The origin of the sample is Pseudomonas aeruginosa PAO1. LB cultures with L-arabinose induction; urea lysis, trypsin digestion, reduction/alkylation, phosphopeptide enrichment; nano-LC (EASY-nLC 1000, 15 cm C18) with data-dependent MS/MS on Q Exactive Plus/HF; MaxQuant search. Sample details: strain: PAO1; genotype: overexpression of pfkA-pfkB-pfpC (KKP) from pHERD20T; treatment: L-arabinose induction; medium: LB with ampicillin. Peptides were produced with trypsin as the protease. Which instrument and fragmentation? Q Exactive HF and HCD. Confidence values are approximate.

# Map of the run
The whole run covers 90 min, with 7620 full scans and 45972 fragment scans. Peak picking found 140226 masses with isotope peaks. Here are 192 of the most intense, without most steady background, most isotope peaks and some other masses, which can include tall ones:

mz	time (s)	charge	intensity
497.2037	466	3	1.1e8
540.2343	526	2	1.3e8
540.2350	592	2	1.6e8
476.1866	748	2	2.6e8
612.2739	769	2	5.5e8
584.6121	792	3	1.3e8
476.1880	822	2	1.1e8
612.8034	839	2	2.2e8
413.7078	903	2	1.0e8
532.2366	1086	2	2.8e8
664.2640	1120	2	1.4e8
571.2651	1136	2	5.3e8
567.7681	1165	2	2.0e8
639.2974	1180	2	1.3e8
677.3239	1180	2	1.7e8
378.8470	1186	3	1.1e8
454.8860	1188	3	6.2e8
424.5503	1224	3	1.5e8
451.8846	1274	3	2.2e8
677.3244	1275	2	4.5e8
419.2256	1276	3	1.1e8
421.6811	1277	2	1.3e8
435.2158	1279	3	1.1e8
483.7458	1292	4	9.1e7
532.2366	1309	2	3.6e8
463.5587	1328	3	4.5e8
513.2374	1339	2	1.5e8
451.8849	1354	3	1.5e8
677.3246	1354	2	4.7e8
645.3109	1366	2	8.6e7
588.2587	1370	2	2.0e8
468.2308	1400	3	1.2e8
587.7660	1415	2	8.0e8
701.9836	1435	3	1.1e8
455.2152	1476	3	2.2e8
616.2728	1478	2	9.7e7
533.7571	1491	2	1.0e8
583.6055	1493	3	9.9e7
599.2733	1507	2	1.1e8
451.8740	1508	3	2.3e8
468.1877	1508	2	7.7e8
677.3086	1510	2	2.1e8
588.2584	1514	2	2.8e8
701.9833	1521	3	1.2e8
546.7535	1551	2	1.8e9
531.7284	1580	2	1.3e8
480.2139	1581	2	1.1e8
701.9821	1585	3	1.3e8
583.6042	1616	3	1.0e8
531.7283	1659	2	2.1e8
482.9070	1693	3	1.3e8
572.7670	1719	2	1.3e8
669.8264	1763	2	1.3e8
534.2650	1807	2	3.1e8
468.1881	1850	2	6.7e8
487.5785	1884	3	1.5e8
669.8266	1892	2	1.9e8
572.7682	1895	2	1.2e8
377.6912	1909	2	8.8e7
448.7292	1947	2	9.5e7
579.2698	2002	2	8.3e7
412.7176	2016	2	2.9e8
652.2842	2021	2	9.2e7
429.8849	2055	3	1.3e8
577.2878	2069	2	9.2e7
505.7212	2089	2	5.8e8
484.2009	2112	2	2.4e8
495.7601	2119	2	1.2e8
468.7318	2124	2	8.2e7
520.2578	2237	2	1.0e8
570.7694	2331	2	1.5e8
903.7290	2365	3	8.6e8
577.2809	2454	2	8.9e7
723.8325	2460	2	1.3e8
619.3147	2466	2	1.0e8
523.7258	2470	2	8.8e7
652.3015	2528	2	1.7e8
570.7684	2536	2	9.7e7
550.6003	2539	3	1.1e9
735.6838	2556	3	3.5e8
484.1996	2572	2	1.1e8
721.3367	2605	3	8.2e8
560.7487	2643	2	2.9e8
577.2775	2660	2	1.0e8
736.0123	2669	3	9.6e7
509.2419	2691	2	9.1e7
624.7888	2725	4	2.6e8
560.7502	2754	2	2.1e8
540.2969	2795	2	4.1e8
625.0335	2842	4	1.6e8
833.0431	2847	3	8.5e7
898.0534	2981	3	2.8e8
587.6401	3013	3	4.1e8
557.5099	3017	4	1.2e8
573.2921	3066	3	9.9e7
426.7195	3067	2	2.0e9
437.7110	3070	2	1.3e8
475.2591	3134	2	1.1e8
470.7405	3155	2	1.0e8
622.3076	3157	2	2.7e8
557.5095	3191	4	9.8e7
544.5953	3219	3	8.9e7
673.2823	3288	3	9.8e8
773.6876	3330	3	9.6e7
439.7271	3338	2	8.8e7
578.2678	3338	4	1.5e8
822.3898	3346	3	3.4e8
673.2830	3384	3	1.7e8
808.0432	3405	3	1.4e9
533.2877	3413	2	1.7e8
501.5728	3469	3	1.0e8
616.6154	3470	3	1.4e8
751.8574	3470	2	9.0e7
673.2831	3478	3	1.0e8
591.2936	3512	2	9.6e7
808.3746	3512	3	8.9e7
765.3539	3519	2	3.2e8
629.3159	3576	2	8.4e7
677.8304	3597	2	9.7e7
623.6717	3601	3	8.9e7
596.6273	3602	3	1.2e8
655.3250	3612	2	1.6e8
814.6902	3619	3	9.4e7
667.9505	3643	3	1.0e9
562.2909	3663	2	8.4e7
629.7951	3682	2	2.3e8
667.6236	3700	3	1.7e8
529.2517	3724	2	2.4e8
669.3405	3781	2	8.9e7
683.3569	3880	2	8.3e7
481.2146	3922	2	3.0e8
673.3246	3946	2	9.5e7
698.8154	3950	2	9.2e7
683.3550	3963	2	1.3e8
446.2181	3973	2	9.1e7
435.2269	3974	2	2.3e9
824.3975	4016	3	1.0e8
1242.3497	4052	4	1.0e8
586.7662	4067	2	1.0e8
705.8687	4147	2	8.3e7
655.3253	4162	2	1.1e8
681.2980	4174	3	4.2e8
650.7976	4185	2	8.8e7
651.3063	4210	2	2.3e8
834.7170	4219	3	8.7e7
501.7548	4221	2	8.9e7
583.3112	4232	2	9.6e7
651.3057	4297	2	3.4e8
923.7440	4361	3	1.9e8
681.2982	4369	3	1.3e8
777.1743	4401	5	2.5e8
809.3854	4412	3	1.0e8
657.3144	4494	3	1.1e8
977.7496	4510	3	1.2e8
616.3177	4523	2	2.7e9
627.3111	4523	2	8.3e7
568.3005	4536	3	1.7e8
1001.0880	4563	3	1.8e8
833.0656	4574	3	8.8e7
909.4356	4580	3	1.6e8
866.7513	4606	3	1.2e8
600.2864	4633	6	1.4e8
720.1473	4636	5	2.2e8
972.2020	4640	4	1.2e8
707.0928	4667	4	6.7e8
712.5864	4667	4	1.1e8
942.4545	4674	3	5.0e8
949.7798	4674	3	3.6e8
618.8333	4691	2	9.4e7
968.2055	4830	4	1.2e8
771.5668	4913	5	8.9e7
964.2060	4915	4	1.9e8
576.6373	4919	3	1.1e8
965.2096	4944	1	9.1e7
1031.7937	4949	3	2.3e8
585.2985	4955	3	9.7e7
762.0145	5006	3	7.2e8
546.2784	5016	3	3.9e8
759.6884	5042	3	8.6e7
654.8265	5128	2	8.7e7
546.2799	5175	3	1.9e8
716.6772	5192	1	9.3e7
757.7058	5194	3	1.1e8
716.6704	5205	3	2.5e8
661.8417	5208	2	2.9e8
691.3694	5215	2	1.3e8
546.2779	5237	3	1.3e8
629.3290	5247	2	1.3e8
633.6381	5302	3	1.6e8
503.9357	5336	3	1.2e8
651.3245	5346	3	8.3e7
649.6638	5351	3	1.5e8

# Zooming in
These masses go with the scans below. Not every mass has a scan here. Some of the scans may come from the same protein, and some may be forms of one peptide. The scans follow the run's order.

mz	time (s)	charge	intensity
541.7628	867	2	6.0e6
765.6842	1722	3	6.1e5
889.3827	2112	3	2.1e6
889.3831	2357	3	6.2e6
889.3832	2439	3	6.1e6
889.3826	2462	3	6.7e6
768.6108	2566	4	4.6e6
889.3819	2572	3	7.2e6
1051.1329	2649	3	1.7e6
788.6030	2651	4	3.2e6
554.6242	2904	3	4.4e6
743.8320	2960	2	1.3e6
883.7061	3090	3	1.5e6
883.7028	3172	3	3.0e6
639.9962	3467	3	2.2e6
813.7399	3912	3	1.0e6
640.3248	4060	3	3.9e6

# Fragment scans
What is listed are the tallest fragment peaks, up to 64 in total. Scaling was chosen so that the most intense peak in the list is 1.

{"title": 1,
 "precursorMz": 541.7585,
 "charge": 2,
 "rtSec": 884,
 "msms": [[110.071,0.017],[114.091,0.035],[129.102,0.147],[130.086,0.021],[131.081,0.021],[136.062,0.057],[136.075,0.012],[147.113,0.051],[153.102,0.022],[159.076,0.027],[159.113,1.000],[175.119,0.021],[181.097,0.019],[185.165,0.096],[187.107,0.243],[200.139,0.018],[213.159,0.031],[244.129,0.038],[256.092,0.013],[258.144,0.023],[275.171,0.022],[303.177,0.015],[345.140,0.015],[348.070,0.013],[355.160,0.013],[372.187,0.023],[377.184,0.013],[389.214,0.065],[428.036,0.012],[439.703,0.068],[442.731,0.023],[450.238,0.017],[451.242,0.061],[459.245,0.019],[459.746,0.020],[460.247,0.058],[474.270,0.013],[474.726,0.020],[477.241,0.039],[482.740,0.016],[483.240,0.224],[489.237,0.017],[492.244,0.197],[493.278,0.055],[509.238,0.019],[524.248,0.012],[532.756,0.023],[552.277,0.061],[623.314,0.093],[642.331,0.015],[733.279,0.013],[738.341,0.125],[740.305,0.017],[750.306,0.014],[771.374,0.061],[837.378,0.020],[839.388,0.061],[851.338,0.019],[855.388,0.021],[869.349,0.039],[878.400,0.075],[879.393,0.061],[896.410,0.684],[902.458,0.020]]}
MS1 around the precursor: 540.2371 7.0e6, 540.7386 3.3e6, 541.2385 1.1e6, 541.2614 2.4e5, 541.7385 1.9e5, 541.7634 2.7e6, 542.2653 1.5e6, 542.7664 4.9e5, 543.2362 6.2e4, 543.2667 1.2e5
Assigned peaks: [(147.113, "y1"), (275.171, "y2"), (389.214, "y3"), (552.277, "y4"), (623.314, "y5"), (738.341, "y6"), (839.388, "y7"), (896.410, "y8"), (187.107, "b2"), (244.129, "b3"), (129.102, "y1-H2O"), (130.086, "y1-NH3"), (258.144, "y2-NH3"), (372.187, "y3-NH3"), (878.400, "y8-H2O"), (439.703, "y8-H2O²⁺"), (489.237, "y9-H2O²⁺"), (159.113, "a2"), (532.756, "prec-H2O²⁺"), (131.081, "internal GT-CO"), (159.076, "internal GT"), (345.140, "internal GTDA"), (136.075, "imm. Y")]
Top candidate: SVGTDAYNQK, probability 99%
Protein: Outer membrane porin F (oprF, P13794)

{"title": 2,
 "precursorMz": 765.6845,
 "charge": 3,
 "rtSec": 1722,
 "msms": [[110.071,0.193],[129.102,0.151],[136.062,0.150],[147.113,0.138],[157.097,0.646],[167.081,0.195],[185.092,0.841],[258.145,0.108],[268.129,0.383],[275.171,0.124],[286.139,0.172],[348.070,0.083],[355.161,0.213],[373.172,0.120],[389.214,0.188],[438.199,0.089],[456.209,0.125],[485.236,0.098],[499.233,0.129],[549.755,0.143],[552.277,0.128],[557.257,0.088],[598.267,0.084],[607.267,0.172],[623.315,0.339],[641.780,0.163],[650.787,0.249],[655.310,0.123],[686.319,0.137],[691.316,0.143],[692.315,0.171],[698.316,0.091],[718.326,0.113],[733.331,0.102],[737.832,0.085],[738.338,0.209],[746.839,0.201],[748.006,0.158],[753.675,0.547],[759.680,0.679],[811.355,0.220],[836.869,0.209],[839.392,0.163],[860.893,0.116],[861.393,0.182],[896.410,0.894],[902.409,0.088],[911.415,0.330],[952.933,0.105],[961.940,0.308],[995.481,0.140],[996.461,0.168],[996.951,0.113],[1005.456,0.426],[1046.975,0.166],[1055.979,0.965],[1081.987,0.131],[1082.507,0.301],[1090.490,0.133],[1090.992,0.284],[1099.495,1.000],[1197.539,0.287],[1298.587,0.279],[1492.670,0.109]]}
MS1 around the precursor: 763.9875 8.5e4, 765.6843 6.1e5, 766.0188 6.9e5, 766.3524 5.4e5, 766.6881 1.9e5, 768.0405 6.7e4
Compared with scan 1, this peptide measures about 1212.53 Da heavier. Recurring here: scan 1's y1, y2, y3, y4, y5, y6, y7 and y8.
Assigned peaks: [(147.113, "y1"), (275.171, "y2"), (389.214, "y3"), (552.277, "y4"), (623.315, "y5"), (738.338, "y6"), (839.392, "y7"), (896.410, "y8"), (995.481, "y9"), (1082.507, "y10"), (1197.539, "y11"), (1298.587, "y12"), (718.326, "y13²⁺"), (1492.670, "y14"), (746.839, "y14²⁺"), (811.355, "y15²⁺"), (860.893, "y16²⁺"), (911.415, "y17²⁺"), (961.940, "y18²⁺"), (1005.456, "y19²⁺"), (1055.979, "y20²⁺"), (1099.495, "y21²⁺"), (733.331, "y21³⁺"), (185.092, "b2"), (286.139, "b3"), (373.172, "b4"), (499.233, "b10²⁺"), (549.755, "b11²⁺"), (607.267, "b12²⁺"), (650.787, "b13²⁺"), (836.869, "b17²⁺"), (129.102, "y1-H2O"), (737.832, "y14-H2O²⁺"), (902.409, "y17-H2O²⁺"), (952.933, "y18-H2O²⁺"), (996.951, "y19-NH3²⁺"), (1046.975, "y20-H2O²⁺"), (1090.490, "y21-H2O²⁺"), (1090.992, "y21-NH3²⁺"), (167.081, "b2-H2O"), (268.129, "b3-H2O"), (355.161, "b4-H2O"), (456.209, "b5-H2O"), (557.257, "b6-H2O"), (598.267, "b12-H2O²⁺"), (641.780, "b13-H2O²⁺"), (691.316, "b14-H2O²⁺"), (157.097, "a2"), (258.145, "a3"), (759.680, "prec-H2O³⁺"), (110.071, "imm. H"), (861.393, "y16²⁺ isotope")]
Top candidate: PSTSTTVEGHTDSVGTDAYNQK, probability 99%
Protein: Outer membrane porin F (oprF, P13794)

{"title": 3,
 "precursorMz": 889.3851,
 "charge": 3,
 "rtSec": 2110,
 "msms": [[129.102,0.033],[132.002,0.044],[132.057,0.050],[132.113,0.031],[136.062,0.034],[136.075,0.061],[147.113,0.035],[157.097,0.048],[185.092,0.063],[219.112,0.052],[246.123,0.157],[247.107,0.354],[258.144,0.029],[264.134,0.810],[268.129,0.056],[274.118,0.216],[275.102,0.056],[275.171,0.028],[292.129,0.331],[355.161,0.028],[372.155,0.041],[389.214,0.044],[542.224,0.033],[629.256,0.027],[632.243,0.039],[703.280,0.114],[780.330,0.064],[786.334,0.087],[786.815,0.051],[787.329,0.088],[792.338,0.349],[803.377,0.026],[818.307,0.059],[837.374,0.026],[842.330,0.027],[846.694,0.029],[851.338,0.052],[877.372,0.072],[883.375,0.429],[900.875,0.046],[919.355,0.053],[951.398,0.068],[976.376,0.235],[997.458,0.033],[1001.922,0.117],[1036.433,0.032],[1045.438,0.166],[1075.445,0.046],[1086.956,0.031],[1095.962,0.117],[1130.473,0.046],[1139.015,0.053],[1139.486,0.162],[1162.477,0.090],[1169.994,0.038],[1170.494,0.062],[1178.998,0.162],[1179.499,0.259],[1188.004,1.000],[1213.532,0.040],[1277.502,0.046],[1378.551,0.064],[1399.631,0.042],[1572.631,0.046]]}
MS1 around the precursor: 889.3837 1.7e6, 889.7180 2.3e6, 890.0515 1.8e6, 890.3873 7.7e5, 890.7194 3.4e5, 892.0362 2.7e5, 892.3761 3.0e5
Relative to scan 2, this peptide measures about 371.10 Da heavier. The peaks in common include that scan's y1, y2 and y3.
Assigned peaks: [(147.113, "y1"), (275.171, "y2"), (389.214, "y3"), (632.243, "y4"), (703.280, "y5"), (818.307, "y6"), (919.355, "y7"), (976.376, "y8"), (1075.445, "y9"), (1162.477, "y10"), (1277.502, "y11"), (1378.551, "y12"), (1572.631, "y14"), (786.815, "y14²⁺"), (851.338, "y15²⁺"), (900.875, "y16²⁺"), (951.398, "y17²⁺"), (1001.922, "y18²⁺"), (1045.438, "y19²⁺"), (1095.962, "y20²⁺"), (1139.486, "y21²⁺"), (1188.004, "y22²⁺"), (792.338, "y22³⁺"), (846.694, "y23³⁺"), (292.129, "b2"), (129.102, "y1-H2O"), (258.144, "y2-NH3"), (842.330, "y15-H2O²⁺"), (1036.433, "y19-H2O²⁺"), (1086.956, "y20-H2O²⁺"), (1178.998, "y22-H2O²⁺"), (1179.499, "y22-NH3²⁺"), (274.118, "b2-H2O"), (275.102, "b2-NH3"), (372.155, "b3-NH3"), (837.374, "b16-NH3²⁺"), (264.134, "a2"), (883.375, "prec-H2O³⁺"), (157.097, "internal VG"), (185.092, "internal PS"), (136.075, "imm. Y")]
Top candidate: QYPSTSTTVEGHTDSVGTDAY(+79.97)NQK, probability 99%
Protein: Outer membrane porin F (oprF, P13794)

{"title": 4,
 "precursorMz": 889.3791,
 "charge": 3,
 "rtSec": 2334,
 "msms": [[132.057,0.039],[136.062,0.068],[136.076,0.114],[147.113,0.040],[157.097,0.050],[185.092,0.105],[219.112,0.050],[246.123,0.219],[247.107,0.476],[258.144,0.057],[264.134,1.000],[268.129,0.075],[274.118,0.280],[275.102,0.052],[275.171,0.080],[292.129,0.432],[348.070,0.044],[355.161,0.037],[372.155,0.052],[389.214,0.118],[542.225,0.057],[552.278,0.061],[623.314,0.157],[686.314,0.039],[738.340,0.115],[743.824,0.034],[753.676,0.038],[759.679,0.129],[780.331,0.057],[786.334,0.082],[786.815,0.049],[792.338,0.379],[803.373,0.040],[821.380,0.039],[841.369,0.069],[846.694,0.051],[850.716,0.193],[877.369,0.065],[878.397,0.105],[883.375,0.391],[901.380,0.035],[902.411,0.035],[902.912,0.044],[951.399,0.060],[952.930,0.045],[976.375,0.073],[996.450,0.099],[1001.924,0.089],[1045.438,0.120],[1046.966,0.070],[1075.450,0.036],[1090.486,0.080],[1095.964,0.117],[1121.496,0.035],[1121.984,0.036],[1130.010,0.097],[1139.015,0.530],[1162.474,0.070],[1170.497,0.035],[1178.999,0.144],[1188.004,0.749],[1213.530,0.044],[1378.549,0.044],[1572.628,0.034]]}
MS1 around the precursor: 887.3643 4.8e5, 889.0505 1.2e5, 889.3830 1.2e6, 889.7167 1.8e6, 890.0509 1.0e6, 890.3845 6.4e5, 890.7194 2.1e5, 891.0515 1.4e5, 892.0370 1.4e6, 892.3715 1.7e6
Same precursor as scan 3, but 4 min later. A modification may sit on another residue here, which would move the fragments between the two sites. The peaks in common include that scan's y14²⁺, y17²⁺, y18²⁺, y19²⁺, y20²⁺, y22²⁺, y22³⁺ and y23³⁺.
Assigned peaks: [(147.113, "y1"), (275.171, "y2"), (389.214, "y3"), (552.278, "y4"), (623.314, "y5"), (738.340, "y6"), (976.375, "y8"), (1075.450, "y9"), (1162.474, "y10"), (1378.549, "y12"), (1572.628, "y14"), (786.815, "y14²⁺"), (951.399, "y17²⁺"), (1001.924, "y18²⁺"), (1045.438, "y19²⁺"), (1095.964, "y20²⁺"), (1188.004, "y22²⁺"), (792.338, "y22³⁺"), (846.694, "y23³⁺"), (292.129, "b2"), (258.144, "y2-NH3"), (268.129, "y4-NH3²⁺"), (821.380, "y7-H3PO4"), (878.397, "y8-H3PO4"), (902.411, "y17-H3PO4²⁺"), (952.930, "y18-H3PO4²⁺"), (996.450, "y19-H3PO4²⁺"), (1046.966, "y20-H3PO4²⁺"), (1139.015, "y22-H3PO4²⁺"), (1178.999, "y22-H2O²⁺"), (274.118, "b2-H2O"), (275.102, "b2-NH3"), (372.155, "b3-NH3"), (686.314, "b13-H2O²⁺"), (743.824, "b14-H2O²⁺"), (264.134, "a2"), (883.375, "prec-H2O³⁺"), (157.097, "internal VG"), (185.092, "internal PS"), (136.076, "imm. Y"), (902.912, "y17-H3PO4²⁺ isotope")]
Top candidate: QYPSTSTTVEGHTDSVGT(+79.97)DAYNQK, probability 98%
Protein: Outer membrane porin F (oprF, P13794)

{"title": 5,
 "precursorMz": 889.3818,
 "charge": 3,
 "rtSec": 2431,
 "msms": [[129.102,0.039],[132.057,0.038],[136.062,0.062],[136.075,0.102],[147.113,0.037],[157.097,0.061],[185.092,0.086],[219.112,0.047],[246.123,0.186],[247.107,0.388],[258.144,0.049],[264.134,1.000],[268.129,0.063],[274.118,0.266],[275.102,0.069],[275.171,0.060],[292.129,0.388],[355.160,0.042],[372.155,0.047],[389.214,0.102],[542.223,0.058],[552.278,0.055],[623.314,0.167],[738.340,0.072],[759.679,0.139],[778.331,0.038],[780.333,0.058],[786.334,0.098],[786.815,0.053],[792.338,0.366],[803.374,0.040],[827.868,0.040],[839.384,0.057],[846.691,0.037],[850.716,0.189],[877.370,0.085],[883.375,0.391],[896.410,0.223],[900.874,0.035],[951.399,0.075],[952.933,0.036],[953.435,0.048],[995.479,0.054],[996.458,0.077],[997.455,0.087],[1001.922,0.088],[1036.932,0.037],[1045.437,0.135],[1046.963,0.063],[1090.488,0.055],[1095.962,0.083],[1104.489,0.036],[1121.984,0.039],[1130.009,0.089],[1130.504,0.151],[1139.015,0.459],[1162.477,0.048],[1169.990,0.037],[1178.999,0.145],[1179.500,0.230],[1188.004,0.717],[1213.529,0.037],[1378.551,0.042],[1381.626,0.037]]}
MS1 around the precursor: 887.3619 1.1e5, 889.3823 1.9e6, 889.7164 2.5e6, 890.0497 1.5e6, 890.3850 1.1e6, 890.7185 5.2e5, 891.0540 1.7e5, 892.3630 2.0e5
Same precursor as scan 4, but 2 min later. A modification may sit on another residue here, which would move the fragments between the two sites. Shared peaks include that scan's y14²⁺, y17²⁺, y18²⁺, y19²⁺, y20²⁺, y22²⁺, y22³⁺ and y23³⁺.
Assigned peaks: [(147.113, "y1"), (275.171, "y2"), (389.214, "y3"), (552.278, "y4"), (623.314, "y5"), (738.340, "y6"), (839.384, "y7"), (896.410, "y8"), (995.479, "y9"), (1162.477, "y10"), (1378.551, "y12"), (786.815, "y14²⁺"), (900.874, "y16²⁺"), (951.399, "y17²⁺"), (1001.922, "y18²⁺"), (1045.437, "y19²⁺"), (1095.962, "y20²⁺"), (1188.004, "y22²⁺"), (792.338, "y22³⁺"), (846.691, "y23³⁺"), (292.129, "b2"), (129.102, "y1-H2O"), (258.144, "y2-NH3"), (268.129, "y4-NH3²⁺"), (952.933, "y18-H3PO4²⁺"), (996.458, "y19-H3PO4²⁺"), (1036.932, "y19-NH3²⁺"), (1139.015, "y22-H3PO4²⁺"), (1178.999, "y22-H2O²⁺"), (1179.500, "y22-NH3²⁺"), (274.118, "b2-H2O"), (275.102, "b2-NH3"), (372.155, "b3-NH3"), (264.134, "a2"), (883.375, "prec-H2O³⁺"), (157.097, "internal VG"), (185.092, "internal PS"), (136.075, "imm. Y"), (953.435, "y18-H3PO4²⁺ isotope")]
Top candidate: QYPSTSTTVEGHTDS(+79.97)VGTDAYNQK, probability 95%
Protein: Outer membrane porin F (oprF, P13794)

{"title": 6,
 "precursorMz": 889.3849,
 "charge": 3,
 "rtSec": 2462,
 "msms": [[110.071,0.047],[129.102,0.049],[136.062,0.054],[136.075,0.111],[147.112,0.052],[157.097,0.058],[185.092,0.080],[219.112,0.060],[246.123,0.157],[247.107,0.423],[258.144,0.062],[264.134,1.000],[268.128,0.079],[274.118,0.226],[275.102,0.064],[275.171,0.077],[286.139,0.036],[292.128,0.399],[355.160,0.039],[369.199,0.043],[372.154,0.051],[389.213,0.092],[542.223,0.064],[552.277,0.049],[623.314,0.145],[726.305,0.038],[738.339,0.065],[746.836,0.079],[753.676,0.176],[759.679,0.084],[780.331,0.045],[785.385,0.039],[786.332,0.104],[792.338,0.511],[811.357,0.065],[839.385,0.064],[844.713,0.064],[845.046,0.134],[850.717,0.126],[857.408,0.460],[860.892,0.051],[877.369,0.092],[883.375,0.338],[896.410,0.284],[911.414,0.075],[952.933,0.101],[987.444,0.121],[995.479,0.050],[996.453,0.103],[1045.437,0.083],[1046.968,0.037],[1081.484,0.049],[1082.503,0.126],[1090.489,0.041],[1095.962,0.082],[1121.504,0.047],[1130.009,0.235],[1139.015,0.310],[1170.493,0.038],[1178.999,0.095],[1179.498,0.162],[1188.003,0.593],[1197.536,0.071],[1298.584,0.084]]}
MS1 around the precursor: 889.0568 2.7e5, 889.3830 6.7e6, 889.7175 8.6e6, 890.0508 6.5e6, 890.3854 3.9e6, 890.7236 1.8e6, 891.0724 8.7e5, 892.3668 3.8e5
Same precursor as scan 3, but 6 min later. A modification may sit on another residue here, which would move the fragments between the two sites. Shared peaks include scan 3's b2, y1, y2, y3, y20²⁺, y22²⁺ and y22³⁺.
Assigned peaks: [(147.112, "y1"), (275.171, "y2"), (389.213, "y3"), (552.277, "y4"), (623.314, "y5"), (738.339, "y6"), (839.385, "y7"), (896.410, "y8"), (995.479, "y9"), (1082.503, "y10"), (1197.536, "y11"), (1298.584, "y12"), (746.836, "y14²⁺"), (811.357, "y15²⁺"), (860.892, "y16²⁺"), (911.414, "y17²⁺"), (1095.962, "y20²⁺"), (1188.003, "y22²⁺"), (792.338, "y22³⁺"), (292.128, "b2"), (129.102, "y1-H2O"), (258.144, "y2-NH3"), (268.128, "y4-NH3²⁺"), (952.933, "y18-H3PO4²⁺"), (996.453, "y19-H3PO4²⁺"), (1046.968, "y20-H3PO4²⁺"), (1139.015, "y22-H3PO4²⁺"), (1178.999, "y22-H2O²⁺"), (1179.498, "y22-NH3²⁺"), (274.118, "b2-H2O"), (275.102, "b2-NH3"), (372.154, "b3-NH3"), (264.134, "a2"), (883.375, "prec-H2O³⁺"), (157.097, "internal VG"), (185.092, "internal PS"), (286.139, "internal PST"), (110.071, "imm. H"), (136.075, "imm. Y")]
Top candidate: QYPSTST(+79.97)TVEGHTDSVGTDAYNQK, probability 75% or QYPSTS(+79.97)TTVEGHTDSVGTDAYNQK, probability 15% or QYPSTSTT(+79.97)VEGHTDSVGTDAYNQK, probability 5%
Protein: Outer membrane porin F (oprF, P13794)

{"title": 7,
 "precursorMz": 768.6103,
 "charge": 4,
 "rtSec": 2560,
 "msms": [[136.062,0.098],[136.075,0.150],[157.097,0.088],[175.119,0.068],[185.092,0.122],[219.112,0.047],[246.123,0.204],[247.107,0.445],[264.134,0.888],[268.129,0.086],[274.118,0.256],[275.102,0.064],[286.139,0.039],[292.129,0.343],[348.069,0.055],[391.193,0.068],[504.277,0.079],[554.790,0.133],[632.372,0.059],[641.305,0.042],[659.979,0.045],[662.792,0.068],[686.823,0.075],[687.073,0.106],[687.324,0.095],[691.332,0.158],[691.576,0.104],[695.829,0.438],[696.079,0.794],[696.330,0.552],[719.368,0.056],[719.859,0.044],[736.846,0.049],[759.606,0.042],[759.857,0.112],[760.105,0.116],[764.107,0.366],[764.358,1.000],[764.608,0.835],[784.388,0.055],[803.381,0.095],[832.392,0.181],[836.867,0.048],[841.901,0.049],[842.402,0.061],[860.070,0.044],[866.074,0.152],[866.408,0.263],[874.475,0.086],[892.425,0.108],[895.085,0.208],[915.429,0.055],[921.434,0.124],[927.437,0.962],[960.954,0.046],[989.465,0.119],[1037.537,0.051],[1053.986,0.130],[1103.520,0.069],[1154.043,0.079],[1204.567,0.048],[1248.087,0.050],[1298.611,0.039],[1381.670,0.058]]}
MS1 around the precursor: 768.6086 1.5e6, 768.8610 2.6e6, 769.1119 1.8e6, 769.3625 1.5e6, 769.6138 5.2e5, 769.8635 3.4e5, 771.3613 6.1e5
Against scan 3, the neutral mass is about 405.28 Da heavier. Shared peaks include scan 3's b2. Moved by the same mass, divided by the ion's charge: that scan's y4 to 1037.537 (y8 here), y8 to 1381.670 (y12 here), y14²⁺ to 989.465 (y18²⁺ here), y15²⁺ to 1053.986 (y19²⁺ here), y16²⁺ to 1103.520 (y20²⁺ here).
Assigned peaks: [(175.119, "y1"), (391.193, "y3"), (504.277, "y4"), (632.372, "y5"), (874.475, "y7"), (1037.537, "y8"), (554.790, "y9²⁺"), (1381.670, "y12"), (691.332, "y12²⁺"), (784.388, "y14²⁺"), (841.901, "y15²⁺"), (892.425, "y16²⁺"), (960.954, "y17²⁺"), (989.465, "y18²⁺"), (659.979, "y18³⁺"), (1053.986, "y19²⁺"), (1103.520, "y20²⁺"), (1154.043, "y21²⁺"), (1204.567, "y22²⁺"), (803.381, "y22³⁺"), (1248.087, "y23²⁺"), (832.392, "y23³⁺"), (1298.611, "y24²⁺"), (866.074, "y24³⁺"), (895.085, "y25³⁺"), (927.437, "y26³⁺"), (695.829, "y26⁴⁺"), (292.129, "b2"), (274.118, "b2-H2O"), (275.102, "b2-NH3"), (836.867, "b16-H2O²⁺"), (264.134, "a2"), (764.107, "prec-H2O⁴⁺"), (764.358, "prec-NH3⁴⁺"), (157.097, "internal VG"), (185.092, "internal PS"), (268.129, "internal PST-H2O"), (286.139, "internal PST"), (136.075, "imm. Y"), (696.079, "y26⁴⁺ isotope"), (696.330, "y26⁴⁺ 2nd isotope"), (764.608, "prec-NH3⁴⁺ isotope"), (842.402, "y15²⁺ isotope"), (866.408, "y24³⁺ isotope")]
Top candidate: QYPSTSTTVEGHTDSVGTDAYNQKLSER, probability 99%
Protein: Outer membrane porin F (oprF, P13794)

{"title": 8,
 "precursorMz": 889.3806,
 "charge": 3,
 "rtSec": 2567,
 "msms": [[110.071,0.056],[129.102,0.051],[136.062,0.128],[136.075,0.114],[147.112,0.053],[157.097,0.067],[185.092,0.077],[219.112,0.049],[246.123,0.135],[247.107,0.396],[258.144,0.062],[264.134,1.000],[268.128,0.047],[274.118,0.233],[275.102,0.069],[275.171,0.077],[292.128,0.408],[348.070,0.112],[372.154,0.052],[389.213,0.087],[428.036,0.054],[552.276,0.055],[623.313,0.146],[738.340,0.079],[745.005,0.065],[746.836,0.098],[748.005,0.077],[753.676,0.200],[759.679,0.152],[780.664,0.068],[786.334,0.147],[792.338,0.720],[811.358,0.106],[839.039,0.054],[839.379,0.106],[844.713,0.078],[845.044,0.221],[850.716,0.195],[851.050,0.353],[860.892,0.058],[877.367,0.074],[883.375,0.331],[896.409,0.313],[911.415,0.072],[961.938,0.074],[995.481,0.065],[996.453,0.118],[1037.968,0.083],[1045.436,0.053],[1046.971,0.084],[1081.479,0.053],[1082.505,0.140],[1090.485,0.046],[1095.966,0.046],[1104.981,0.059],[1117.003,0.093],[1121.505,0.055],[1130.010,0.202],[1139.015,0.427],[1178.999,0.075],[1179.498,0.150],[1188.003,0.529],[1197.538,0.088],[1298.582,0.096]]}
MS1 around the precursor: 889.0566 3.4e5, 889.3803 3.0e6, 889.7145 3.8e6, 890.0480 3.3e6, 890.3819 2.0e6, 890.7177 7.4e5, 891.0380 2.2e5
Same precursor as scan 5, but 2 min later. A modification may sit on another residue here, which would move the fragments between the two sites. The peaks in common include that scan's y4, y5, y6, y8, y9, y20²⁺, y22²⁺ and y22³⁺.
Assigned peaks: [(147.112, "y1"), (275.171, "y2"), (389.213, "y3"), (552.276, "y4"), (623.313, "y5"), (738.340, "y6"), (896.409, "y8"), (995.481, "y9"), (1082.505, "y10"), (1197.538, "y11"), (1298.582, "y12"), (746.836, "y14²⁺"), (811.358, "y15²⁺"), (860.892, "y16²⁺"), (911.415, "y17²⁺"), (961.938, "y18²⁺"), (1095.966, "y20²⁺"), (1188.003, "y22²⁺"), (792.338, "y22³⁺"), (292.128, "b2"), (129.102, "y1-H2O"), (258.144, "y2-NH3"), (268.128, "y4-NH3²⁺"), (996.453, "y19-H3PO4²⁺"), (1046.971, "y20-H3PO4²⁺"), (1139.015, "y22-H3PO4²⁺"), (1178.999, "y22-H2O²⁺"), (1179.498, "y22-NH3²⁺"), (274.118, "b2-H2O"), (275.102, "b2-NH3"), (372.154, "b3-NH3"), (264.134, "a2"), (883.375, "prec-H2O³⁺"), (157.097, "internal VG"), (185.092, "internal PS"), (110.071, "imm. H"), (136.075, "imm. Y")]
Top candidate: QYPSTS(+79.97)TTVEGHTDSVGTDAYNQK, probability 75% or QYPST(+79.97)STTVEGHTDSVGTDAYNQK, probability 15% or QYPSTST(+79.97)TVEGHTDSVGTDAYNQK, probability 5%
Protein: Outer membrane porin F (oprF, P13794)

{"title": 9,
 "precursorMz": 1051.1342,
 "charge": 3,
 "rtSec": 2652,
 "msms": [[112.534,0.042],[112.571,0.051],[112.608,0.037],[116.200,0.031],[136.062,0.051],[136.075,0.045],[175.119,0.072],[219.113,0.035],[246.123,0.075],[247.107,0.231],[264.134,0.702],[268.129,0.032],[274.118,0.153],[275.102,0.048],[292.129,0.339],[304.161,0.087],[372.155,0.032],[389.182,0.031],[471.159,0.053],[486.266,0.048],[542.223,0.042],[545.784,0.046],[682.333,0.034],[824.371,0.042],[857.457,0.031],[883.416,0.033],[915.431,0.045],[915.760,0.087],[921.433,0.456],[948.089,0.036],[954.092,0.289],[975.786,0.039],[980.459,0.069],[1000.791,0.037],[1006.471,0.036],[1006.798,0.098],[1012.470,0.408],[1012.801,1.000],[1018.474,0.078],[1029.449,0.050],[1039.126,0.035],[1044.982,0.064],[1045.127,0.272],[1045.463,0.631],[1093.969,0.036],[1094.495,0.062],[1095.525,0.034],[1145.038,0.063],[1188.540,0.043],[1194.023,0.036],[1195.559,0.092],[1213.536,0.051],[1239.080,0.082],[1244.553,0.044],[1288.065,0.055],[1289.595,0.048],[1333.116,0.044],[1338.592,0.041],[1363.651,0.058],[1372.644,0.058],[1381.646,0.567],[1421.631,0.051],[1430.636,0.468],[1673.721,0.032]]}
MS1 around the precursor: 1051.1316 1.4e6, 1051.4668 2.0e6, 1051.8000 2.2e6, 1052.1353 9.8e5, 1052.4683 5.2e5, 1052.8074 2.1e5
Compared with scan 7, this peptide measures about 79.97 Da heavier. The peaks in common include scan 7's b2 and y1. Shifted by that mass, divided by the ion's charge: scan 7's y3 to 471.159, y14²⁺ to 824.371, y18²⁺ to 1029.449, y19²⁺ to 1093.969, y21²⁺ to 1194.023.
Assigned peaks: [(175.119, "y1"), (304.161, "y2"), (471.159, "y3"), (1188.540, "y9"), (824.371, "y14²⁺"), (1029.449, "y18²⁺"), (1093.969, "y19²⁺"), (1194.023, "y21²⁺"), (1244.553, "y22²⁺"), (1288.065, "y23²⁺"), (1338.592, "y24²⁺"), (1430.636, "y26²⁺"), (954.092, "y26³⁺"), (292.129, "b2"), (389.182, "b3"), (1094.495, "b10"), (486.266, "y4-H3PO4"), (545.784, "y9-H3PO4²⁺"), (1363.651, "y12-H3PO4"), (682.333, "y12-H3PO4²⁺"), (883.416, "y16-H3PO4²⁺"), (980.459, "y18-H3PO4²⁺"), (1044.982, "y19-H3PO4²⁺"), (1145.038, "y21-H3PO4²⁺"), (1195.559, "y22-H3PO4²⁺"), (1239.080, "y23-H3PO4²⁺"), (1289.595, "y24-H3PO4²⁺"), (1333.116, "y25-H3PO4²⁺"), (1381.646, "y26-H3PO4²⁺"), (1421.631, "y26-H2O²⁺"), (274.118, "b2-H2O"), (275.102, "b2-NH3"), (372.155, "b3-NH3"), (1673.721, "b16-NH3"), (264.134, "a2"), (1018.474, "prec-H3PO4³⁺"), (1045.127, "prec-H2O³⁺"), (1045.463, "prec-NH3³⁺"), (136.075, "imm. Y")]
Top candidate: QYPSTSTTVEGHTDSVGTDAYNQKLS(+79.97)ER, probability 99%
Protein: Outer membrane porin F (oprF, P13794)

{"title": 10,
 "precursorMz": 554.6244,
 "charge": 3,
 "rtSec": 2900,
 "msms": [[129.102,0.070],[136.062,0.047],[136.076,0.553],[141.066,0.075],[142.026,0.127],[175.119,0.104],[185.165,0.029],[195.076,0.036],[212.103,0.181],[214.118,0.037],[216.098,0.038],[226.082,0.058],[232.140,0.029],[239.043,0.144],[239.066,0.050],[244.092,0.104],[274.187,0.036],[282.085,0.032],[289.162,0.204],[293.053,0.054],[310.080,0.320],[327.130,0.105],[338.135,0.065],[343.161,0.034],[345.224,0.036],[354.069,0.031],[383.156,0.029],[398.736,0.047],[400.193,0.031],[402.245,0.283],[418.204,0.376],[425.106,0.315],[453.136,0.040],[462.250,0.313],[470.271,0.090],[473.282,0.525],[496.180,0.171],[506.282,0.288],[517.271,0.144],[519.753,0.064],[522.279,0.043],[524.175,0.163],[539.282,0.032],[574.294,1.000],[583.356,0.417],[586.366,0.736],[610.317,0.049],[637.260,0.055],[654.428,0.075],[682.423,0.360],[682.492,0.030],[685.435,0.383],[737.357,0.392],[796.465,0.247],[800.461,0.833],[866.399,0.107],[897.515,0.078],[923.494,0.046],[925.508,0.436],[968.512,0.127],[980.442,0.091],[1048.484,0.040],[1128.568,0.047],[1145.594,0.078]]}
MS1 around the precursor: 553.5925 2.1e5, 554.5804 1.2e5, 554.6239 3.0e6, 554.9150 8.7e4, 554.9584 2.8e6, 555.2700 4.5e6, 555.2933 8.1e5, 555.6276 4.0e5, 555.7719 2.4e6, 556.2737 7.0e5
Assigned peaks: [(175.119, "y1"), (232.140, "y2"), (289.162, "y3"), (418.204, "y4"), (517.271, "y5"), (574.294, "y6"), (737.357, "y7"), (866.399, "y8"), (980.442, "y9"), (470.271, "b4"), (583.356, "b5"), (682.423, "b6"), (796.465, "b7"), (398.736, "b7²⁺"), (925.508, "b8"), (1145.594, "b10"), (400.193, "y4-H2O"), (1128.568, "b10-NH3"), (654.428, "a6"), (897.515, "a8"), (214.118, "internal VN"), (216.098, "internal NE-CO"), (226.082, "internal NE-H2O"), (244.092, "internal NE"), (343.161, "internal VNE"), (136.076, "imm. Y")]
Top candidate: VRDVLVNEYGVEGGR, probability 99%
Protein: Outer membrane porin F (oprF, P13794)

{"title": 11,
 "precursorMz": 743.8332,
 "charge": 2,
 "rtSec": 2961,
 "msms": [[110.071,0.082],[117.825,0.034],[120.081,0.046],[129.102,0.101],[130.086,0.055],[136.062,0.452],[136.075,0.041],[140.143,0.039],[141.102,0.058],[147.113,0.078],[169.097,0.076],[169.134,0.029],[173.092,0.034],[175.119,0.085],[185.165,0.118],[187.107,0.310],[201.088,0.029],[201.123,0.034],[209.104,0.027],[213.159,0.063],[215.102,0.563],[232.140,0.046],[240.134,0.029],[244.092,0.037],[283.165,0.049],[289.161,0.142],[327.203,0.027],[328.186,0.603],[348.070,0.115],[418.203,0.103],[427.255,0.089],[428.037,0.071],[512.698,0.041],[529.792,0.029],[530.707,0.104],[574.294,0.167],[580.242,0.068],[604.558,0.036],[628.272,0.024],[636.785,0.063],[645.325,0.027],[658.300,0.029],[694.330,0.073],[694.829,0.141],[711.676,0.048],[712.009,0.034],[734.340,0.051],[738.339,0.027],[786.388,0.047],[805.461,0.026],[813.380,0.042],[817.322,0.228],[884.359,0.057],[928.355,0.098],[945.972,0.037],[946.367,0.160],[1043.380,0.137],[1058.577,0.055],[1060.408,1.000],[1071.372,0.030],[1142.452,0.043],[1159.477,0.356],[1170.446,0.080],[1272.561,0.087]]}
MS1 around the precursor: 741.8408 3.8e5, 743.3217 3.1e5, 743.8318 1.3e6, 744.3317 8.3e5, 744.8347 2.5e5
Compared with scan 10, this peptide measures about 175.20 Da lighter. Recurring here: scan 10's y1, y2, y3, y4 and y6.
Assigned peaks: [(175.119, "y1"), (232.140, "y2"), (289.161, "y3"), (418.203, "y4"), (574.294, "y6"), (817.322, "y7"), (946.367, "y8"), (1060.408, "y9"), (530.707, "y9²⁺"), (1159.477, "y10"), (580.242, "y10²⁺"), (1272.561, "y11"), (636.785, "y11²⁺"), (215.102, "b2"), (328.186, "b3"), (427.255, "b4"), (928.355, "y8-H2O"), (1043.380, "y9-NH3"), (1142.452, "y10-NH3"), (628.272, "y11-NH3²⁺"), (187.107, "a2"), (185.165, "internal VL-CO"), (213.159, "internal VL"), (244.092, "internal NE"), (327.203, "internal LVN"), (136.075, "imm. Y")]
Top candidate: DVLVNEY(+79.97)GVEGGR, probability 99%
Protein: Outer membrane porin F (oprF, P13794)

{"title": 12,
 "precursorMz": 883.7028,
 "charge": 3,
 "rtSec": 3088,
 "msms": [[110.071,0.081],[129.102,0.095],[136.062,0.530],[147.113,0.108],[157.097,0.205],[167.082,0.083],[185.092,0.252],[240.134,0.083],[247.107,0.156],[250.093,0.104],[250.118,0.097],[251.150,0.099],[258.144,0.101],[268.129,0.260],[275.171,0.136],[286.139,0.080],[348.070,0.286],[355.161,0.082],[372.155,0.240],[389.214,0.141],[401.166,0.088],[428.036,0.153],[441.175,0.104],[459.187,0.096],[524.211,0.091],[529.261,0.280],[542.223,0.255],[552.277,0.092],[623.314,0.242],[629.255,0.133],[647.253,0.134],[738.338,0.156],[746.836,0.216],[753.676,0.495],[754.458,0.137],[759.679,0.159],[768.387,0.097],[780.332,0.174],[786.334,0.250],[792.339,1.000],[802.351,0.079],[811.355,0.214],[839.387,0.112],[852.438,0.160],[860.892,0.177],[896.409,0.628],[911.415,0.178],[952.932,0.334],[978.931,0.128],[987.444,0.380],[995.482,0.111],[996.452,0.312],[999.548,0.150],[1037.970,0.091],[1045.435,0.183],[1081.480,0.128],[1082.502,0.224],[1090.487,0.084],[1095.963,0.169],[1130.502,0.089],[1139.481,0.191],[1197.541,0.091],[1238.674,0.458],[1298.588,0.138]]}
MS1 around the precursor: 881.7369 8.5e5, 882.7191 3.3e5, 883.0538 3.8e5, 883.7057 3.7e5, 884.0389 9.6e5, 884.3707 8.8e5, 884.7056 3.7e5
Compared with scan 4, this peptide measures about 17.03 Da lighter. Shared peaks include scan 4's y2, y3, y4, y5, y6, y19²⁺, y20²⁺ and y22³⁺.
Assigned peaks: [(147.113, "y1"), (275.171, "y2"), (389.214, "y3"), (552.277, "y4"), (623.314, "y5"), (738.338, "y6"), (839.387, "y7"), (896.409, "y8"), (995.482, "y9"), (1082.502, "y10"), (1197.541, "y11"), (1298.588, "y12"), (746.836, "y14²⁺"), (811.355, "y15²⁺"), (860.892, "y16²⁺"), (911.415, "y17²⁺"), (1045.435, "y19²⁺"), (1095.963, "y20²⁺"), (1139.481, "y21²⁺"), (792.339, "y22³⁺"), (372.155, "b3"), (459.187, "b4"), (129.102, "y1-H2O"), (258.144, "y2-NH3"), (268.129, "y4-NH3²⁺"), (802.351, "y15-H2O²⁺"), (952.932, "y18-H3PO4²⁺"), (996.452, "y19-H3PO4²⁺"), (1090.487, "y21-H3PO4²⁺"), (441.175, "b4-H2O"), (542.223, "b5-H2O"), (629.255, "b6-H2O"), (247.107, "a2"), (157.097, "internal VG"), (167.082, "internal PS-H2O"), (185.092, "internal PS"), (286.139, "internal PST"), (110.071, "imm. H")]
Top candidate: (-17.03)-QYPSTST(+79.97)TVEGHTDSVGTDAYNQK, probability 70% or (-17.03)-QYPSTS(+79.97)TTVEGHTDSVGTDAYNQK, probability 15% or (-17.03)-QYPSTSTT(+79.97)VEGHTDSVGTDAYNQK, probability 10%
Protein: Outer membrane porin F (oprF, P13794)

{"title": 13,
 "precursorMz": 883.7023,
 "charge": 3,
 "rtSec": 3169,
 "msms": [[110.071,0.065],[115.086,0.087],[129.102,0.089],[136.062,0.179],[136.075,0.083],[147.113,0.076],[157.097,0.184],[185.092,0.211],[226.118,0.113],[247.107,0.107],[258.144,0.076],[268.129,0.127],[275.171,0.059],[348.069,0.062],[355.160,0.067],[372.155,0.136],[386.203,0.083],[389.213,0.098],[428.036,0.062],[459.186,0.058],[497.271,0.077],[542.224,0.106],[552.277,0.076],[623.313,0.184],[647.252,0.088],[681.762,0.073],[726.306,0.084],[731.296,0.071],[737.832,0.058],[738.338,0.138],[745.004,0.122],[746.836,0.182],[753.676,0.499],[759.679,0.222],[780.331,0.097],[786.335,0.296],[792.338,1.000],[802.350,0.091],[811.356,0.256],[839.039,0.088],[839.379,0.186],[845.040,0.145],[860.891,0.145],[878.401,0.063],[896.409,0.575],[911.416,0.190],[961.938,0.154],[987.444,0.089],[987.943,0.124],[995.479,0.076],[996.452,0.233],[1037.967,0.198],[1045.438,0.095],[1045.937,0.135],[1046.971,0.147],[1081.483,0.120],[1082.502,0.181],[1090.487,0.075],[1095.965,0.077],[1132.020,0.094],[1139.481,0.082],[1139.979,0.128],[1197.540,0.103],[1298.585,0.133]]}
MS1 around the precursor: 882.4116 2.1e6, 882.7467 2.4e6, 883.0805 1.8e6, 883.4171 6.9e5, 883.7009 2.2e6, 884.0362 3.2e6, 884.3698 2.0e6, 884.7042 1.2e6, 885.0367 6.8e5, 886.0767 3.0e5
Relative to scan 4, this peptide measures about 17.03 Da lighter. Recurring here: that scan's y2, y3, y4, y5, y6, y19²⁺, y20²⁺ and y22³⁺.
Assigned peaks: [(147.113, "y1"), (275.171, "y2"), (389.213, "y3"), (552.277, "y4"), (623.313, "y5"), (738.338, "y6"), (896.409, "y8"), (995.479, "y9"), (1082.502, "y10"), (1197.540, "y11"), (1298.585, "y12"), (746.836, "y14²⁺"), (811.356, "y15²⁺"), (860.891, "y16²⁺"), (911.416, "y17²⁺"), (961.938, "y18²⁺"), (1045.438, "y19²⁺"), (1095.965, "y20²⁺"), (1139.481, "y21²⁺"), (792.338, "y22³⁺"), (372.155, "b3"), (459.186, "b4"), (129.102, "y1-H2O"), (258.144, "y2-NH3"), (268.129, "y4-NH3²⁺"), (878.401, "y8-H2O"), (737.832, "y14-H2O²⁺"), (802.350, "y15-H2O²⁺"), (996.452, "y19-H3PO4²⁺"), (1046.971, "y20-H3PO4²⁺"), (1090.487, "y21-H3PO4²⁺"), (542.224, "b5-H2O"), (247.107, "a2"), (157.097, "internal VG"), (185.092, "internal PS"), (110.071, "imm. H"), (136.075, "imm. Y"), (1045.937, "y19²⁺ isotope"), (1139.979, "y21²⁺ isotope")]
Top candidate: (-17.03)-QYPSTS(+79.97)TTVEGHTDSVGTDAYNQK, probability 85% or (-17.03)-QYPSTST(+79.97)TVEGHTDSVGTDAYNQK, probability 5%
Protein: Outer membrane porin F (oprF, P13794)

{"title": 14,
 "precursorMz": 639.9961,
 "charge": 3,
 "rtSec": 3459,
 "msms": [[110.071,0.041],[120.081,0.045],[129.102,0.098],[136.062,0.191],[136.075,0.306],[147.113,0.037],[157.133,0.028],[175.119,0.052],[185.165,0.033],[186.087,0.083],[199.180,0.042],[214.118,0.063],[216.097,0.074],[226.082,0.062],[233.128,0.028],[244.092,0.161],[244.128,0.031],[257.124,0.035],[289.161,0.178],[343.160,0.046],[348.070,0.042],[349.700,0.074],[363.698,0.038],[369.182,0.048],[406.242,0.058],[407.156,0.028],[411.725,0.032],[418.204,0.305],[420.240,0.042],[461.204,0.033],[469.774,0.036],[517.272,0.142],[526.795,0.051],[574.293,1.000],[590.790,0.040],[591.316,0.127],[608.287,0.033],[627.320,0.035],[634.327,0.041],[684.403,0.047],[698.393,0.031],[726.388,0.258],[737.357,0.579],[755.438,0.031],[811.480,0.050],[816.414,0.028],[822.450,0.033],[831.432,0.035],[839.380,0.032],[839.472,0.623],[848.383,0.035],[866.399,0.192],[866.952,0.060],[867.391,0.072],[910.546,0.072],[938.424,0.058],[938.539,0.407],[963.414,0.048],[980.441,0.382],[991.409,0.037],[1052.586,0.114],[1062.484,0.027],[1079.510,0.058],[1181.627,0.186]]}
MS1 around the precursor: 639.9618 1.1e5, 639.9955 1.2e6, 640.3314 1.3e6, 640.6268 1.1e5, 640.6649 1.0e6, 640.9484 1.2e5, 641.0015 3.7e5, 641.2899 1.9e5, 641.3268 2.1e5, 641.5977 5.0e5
Relative to scan 10, this peptide measures about 256.12 Da heavier. Shared peaks include scan 10's y1, y3, y4, y5, y6, y7, y8 and y9. Moved by the same mass, divided by the ion's charge: that scan's b4 to 726.388 (b7 here), b5 to 839.472 (b8 here), b6 to 938.539 (b9 here), b7 to 1052.586 (b10 here), b7²⁺ to 526.795 (b10²⁺ here).
Assigned peaks: [(175.119, "y1"), (289.161, "y3"), (418.204, "y4"), (517.272, "y5"), (574.293, "y6"), (737.357, "y7"), (369.182, "y7²⁺"), (866.399, "y8"), (980.441, "y9"), (1079.510, "y10"), (831.432, "y15²⁺"), (866.952, "y16²⁺"), (186.087, "b2"), (257.124, "b3"), (627.320, "b6"), (726.388, "b7"), (363.698, "b7²⁺"), (839.472, "b8"), (420.240, "b8²⁺"), (938.539, "b9"), (469.774, "b9²⁺"), (1052.586, "b10"), (526.795, "b10²⁺"), (1181.627, "b11"), (591.316, "b11²⁺"), (848.383, "y8-H2O"), (963.414, "y9-NH3"), (1062.484, "y10-NH3"), (822.450, "b8-NH3"), (411.725, "b8-NH3²⁺"), (698.393, "a7"), (811.480, "a8"), (910.546, "a9"), (634.327, "prec-NH3³⁺"), (214.118, "internal VN"), (216.097, "internal NE-CO"), (226.082, "internal NE-H2O"), (244.092, "internal NE"), (343.160, "internal VNE"), (407.156, "internal NEY"), (136.075, "imm. Y")]
Top candidate: ANAVRDVLVNEYGVEGGR, probability 99%
Protein: Outer membrane porin F (oprF, P13794)

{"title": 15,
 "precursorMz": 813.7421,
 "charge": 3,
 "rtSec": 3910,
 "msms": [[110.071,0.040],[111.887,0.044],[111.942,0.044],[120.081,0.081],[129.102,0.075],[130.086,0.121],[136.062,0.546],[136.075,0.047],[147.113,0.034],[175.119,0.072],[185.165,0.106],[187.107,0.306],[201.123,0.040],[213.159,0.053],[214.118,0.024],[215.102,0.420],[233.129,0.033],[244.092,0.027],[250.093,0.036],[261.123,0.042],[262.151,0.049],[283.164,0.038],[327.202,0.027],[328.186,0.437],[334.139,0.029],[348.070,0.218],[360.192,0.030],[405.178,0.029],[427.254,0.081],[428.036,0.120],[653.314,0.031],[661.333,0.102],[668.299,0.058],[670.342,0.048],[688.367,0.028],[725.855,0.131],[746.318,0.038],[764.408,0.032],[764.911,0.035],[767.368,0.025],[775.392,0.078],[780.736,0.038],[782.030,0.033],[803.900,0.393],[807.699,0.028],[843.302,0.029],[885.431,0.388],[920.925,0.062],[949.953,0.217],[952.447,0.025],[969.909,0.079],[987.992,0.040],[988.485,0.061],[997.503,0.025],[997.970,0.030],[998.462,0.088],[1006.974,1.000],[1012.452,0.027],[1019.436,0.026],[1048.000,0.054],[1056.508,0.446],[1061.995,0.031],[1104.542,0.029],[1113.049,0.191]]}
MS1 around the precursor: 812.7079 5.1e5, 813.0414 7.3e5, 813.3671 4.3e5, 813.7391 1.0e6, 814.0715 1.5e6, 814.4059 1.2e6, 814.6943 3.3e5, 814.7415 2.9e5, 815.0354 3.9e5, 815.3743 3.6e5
Relative to scan 11, the neutral mass is about 952.55 Da heavier. Recurring here: that scan's b2, b3, b4 and y1. Shifted by that mass, divided by the ion's charge: scan 11's y9²⁺ to 1006.974 (y19²⁺ here), y10²⁺ to 1056.508 (y20²⁺ here), y11²⁺ to 1113.049 (y21²⁺ here).
Assigned peaks: [(175.119, "y1"), (262.151, "y2"), (668.299, "y6"), (767.368, "y7"), (952.447, "y9"), (661.333, "y13²⁺"), (725.855, "y14²⁺"), (775.392, "y15²⁺"), (803.900, "y16²⁺"), (885.431, "y17²⁺"), (949.953, "y18²⁺"), (1006.974, "y19²⁺"), (1056.508, "y20²⁺"), (1113.049, "y21²⁺"), (215.102, "b2"), (328.186, "b3"), (427.254, "b4"), (670.342, "b6"), (997.970, "y19-H2O²⁺"), (998.462, "y19-NH3²⁺"), (1048.000, "y20-NH3²⁺"), (1104.542, "y21-NH3²⁺"), (653.314, "b6-NH3"), (187.107, "a2"), (185.165, "internal VL-CO"), (213.159, "internal VL"), (214.118, "internal VN"), (244.092, "internal NE"), (327.202, "internal LVN"), (136.075, "imm. Y")]
Top candidate: DVLVNEYGVEGGRVNAVGYGESR, probability 99%
Protein: Outer membrane porin F (oprF, P13794)

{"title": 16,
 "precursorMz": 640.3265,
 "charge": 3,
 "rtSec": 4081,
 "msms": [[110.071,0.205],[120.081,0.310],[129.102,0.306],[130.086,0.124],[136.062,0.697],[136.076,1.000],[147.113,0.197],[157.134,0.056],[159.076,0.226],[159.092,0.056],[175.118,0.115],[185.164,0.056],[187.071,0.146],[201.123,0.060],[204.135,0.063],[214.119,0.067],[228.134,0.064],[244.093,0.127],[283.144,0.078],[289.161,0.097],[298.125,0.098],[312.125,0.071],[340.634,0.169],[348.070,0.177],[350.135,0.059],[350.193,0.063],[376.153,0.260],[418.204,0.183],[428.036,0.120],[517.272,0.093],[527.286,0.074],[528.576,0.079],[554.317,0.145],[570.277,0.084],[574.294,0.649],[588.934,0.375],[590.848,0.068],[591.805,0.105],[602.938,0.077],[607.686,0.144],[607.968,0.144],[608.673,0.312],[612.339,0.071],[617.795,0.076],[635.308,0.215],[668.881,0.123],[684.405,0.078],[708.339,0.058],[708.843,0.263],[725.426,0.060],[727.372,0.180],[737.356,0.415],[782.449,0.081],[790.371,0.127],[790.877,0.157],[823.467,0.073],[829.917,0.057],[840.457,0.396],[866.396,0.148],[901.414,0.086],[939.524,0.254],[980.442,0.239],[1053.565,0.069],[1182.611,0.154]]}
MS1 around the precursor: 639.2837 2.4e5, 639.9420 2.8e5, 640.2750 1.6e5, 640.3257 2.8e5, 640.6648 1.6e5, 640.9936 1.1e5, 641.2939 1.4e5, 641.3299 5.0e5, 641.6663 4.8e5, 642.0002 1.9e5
Against scan 14, the neutral mass is about 0.99 Da heavier. The peaks in common include scan 14's y1, y3, y4, y5, y6, y7, y8 and y9. Shifted by that mass, divided by the ion's charge: that scan's b7 to 727.372, b8 to 840.457, b9 to 939.524, b10 to 1053.565, b10²⁺ to 527.286.
Assigned peaks: [(175.118, "y1"), (289.161, "y3"), (418.204, "y4"), (517.272, "y5"), (574.294, "y6"), (737.356, "y7"), (866.396, "y8"), (980.442, "y9"), (187.071, "b2"), (727.372, "b7"), (840.457, "b8"), (939.524, "b9"), (1053.565, "b10"), (527.286, "b10²⁺"), (1182.611, "b11"), (591.805, "b11²⁺"), (159.076, "a2"), (214.119, "internal VN"), (244.093, "internal NE"), (350.135, "internal EYG"), (136.076, "imm. Y")]
Top candidate: AN(+0.98)AVRDVLVNEYGVEGGR, probability 98%
Protein: Outer membrane porin F (oprF, P13794)

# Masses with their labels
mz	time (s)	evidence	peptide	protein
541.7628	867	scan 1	SVGTDAYNQK	oprF
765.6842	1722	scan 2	PSTSTTVEGHTDSVGTDAYNQK	oprF
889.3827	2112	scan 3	QYPSTSTTVEGHTDSVGTDAY(+79.97)NQK	oprF
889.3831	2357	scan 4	QYPSTSTTVEGHTDSVGT(+79.97)DAYNQK	oprF
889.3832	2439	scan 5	QYPSTSTTVEGHTDS(+79.97)VGTDAYNQK	oprF
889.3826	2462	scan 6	QYPSTST(+79.97)TVEGHTDSVGTDAYNQK (site uncertain)	oprF
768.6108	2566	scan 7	QYPSTSTTVEGHTDSVGTDAYNQKLSER	oprF
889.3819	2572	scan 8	QYPSTS(+79.97)TTVEGHTDSVGTDAYNQK (site uncertain)	oprF
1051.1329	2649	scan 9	QYPSTSTTVEGHTDSVGTDAYNQKLS(+79.97)ER	oprF
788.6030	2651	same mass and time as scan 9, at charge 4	QYPSTSTTVEGHTDSVGTDAYNQKLS(+79.97)ER	oprF
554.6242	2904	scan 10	VRDVLVNEYGVEGGR	oprF
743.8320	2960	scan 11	DVLVNEY(+79.97)GVEGGR	oprF
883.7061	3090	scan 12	(-17.03)-QYPSTST(+79.97)TVEGHTDSVGTDAYNQK (site uncertain)	oprF
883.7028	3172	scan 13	(-17.03)-QYPSTS(+79.97)TTVEGHTDSVGTDAYNQK (site uncertain)	oprF
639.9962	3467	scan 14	ANAVRDVLVNEYGVEGGR	oprF
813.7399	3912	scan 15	DVLVNEYGVEGGRVNAVGYGESR	oprF
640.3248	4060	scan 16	AN(+0.98)AVRDVLVNEYGVEGGR	oprF

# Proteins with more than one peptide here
- Scans 1, 2, 3, 4, 5, 6, 7, 8, 9, 10, 11, 12, 13, 14, 15 and 16: 8 peptides of Outer membrane porin F (oprF, P13794). These scans cover residues 268-295 and 297-324 of its 350 residues.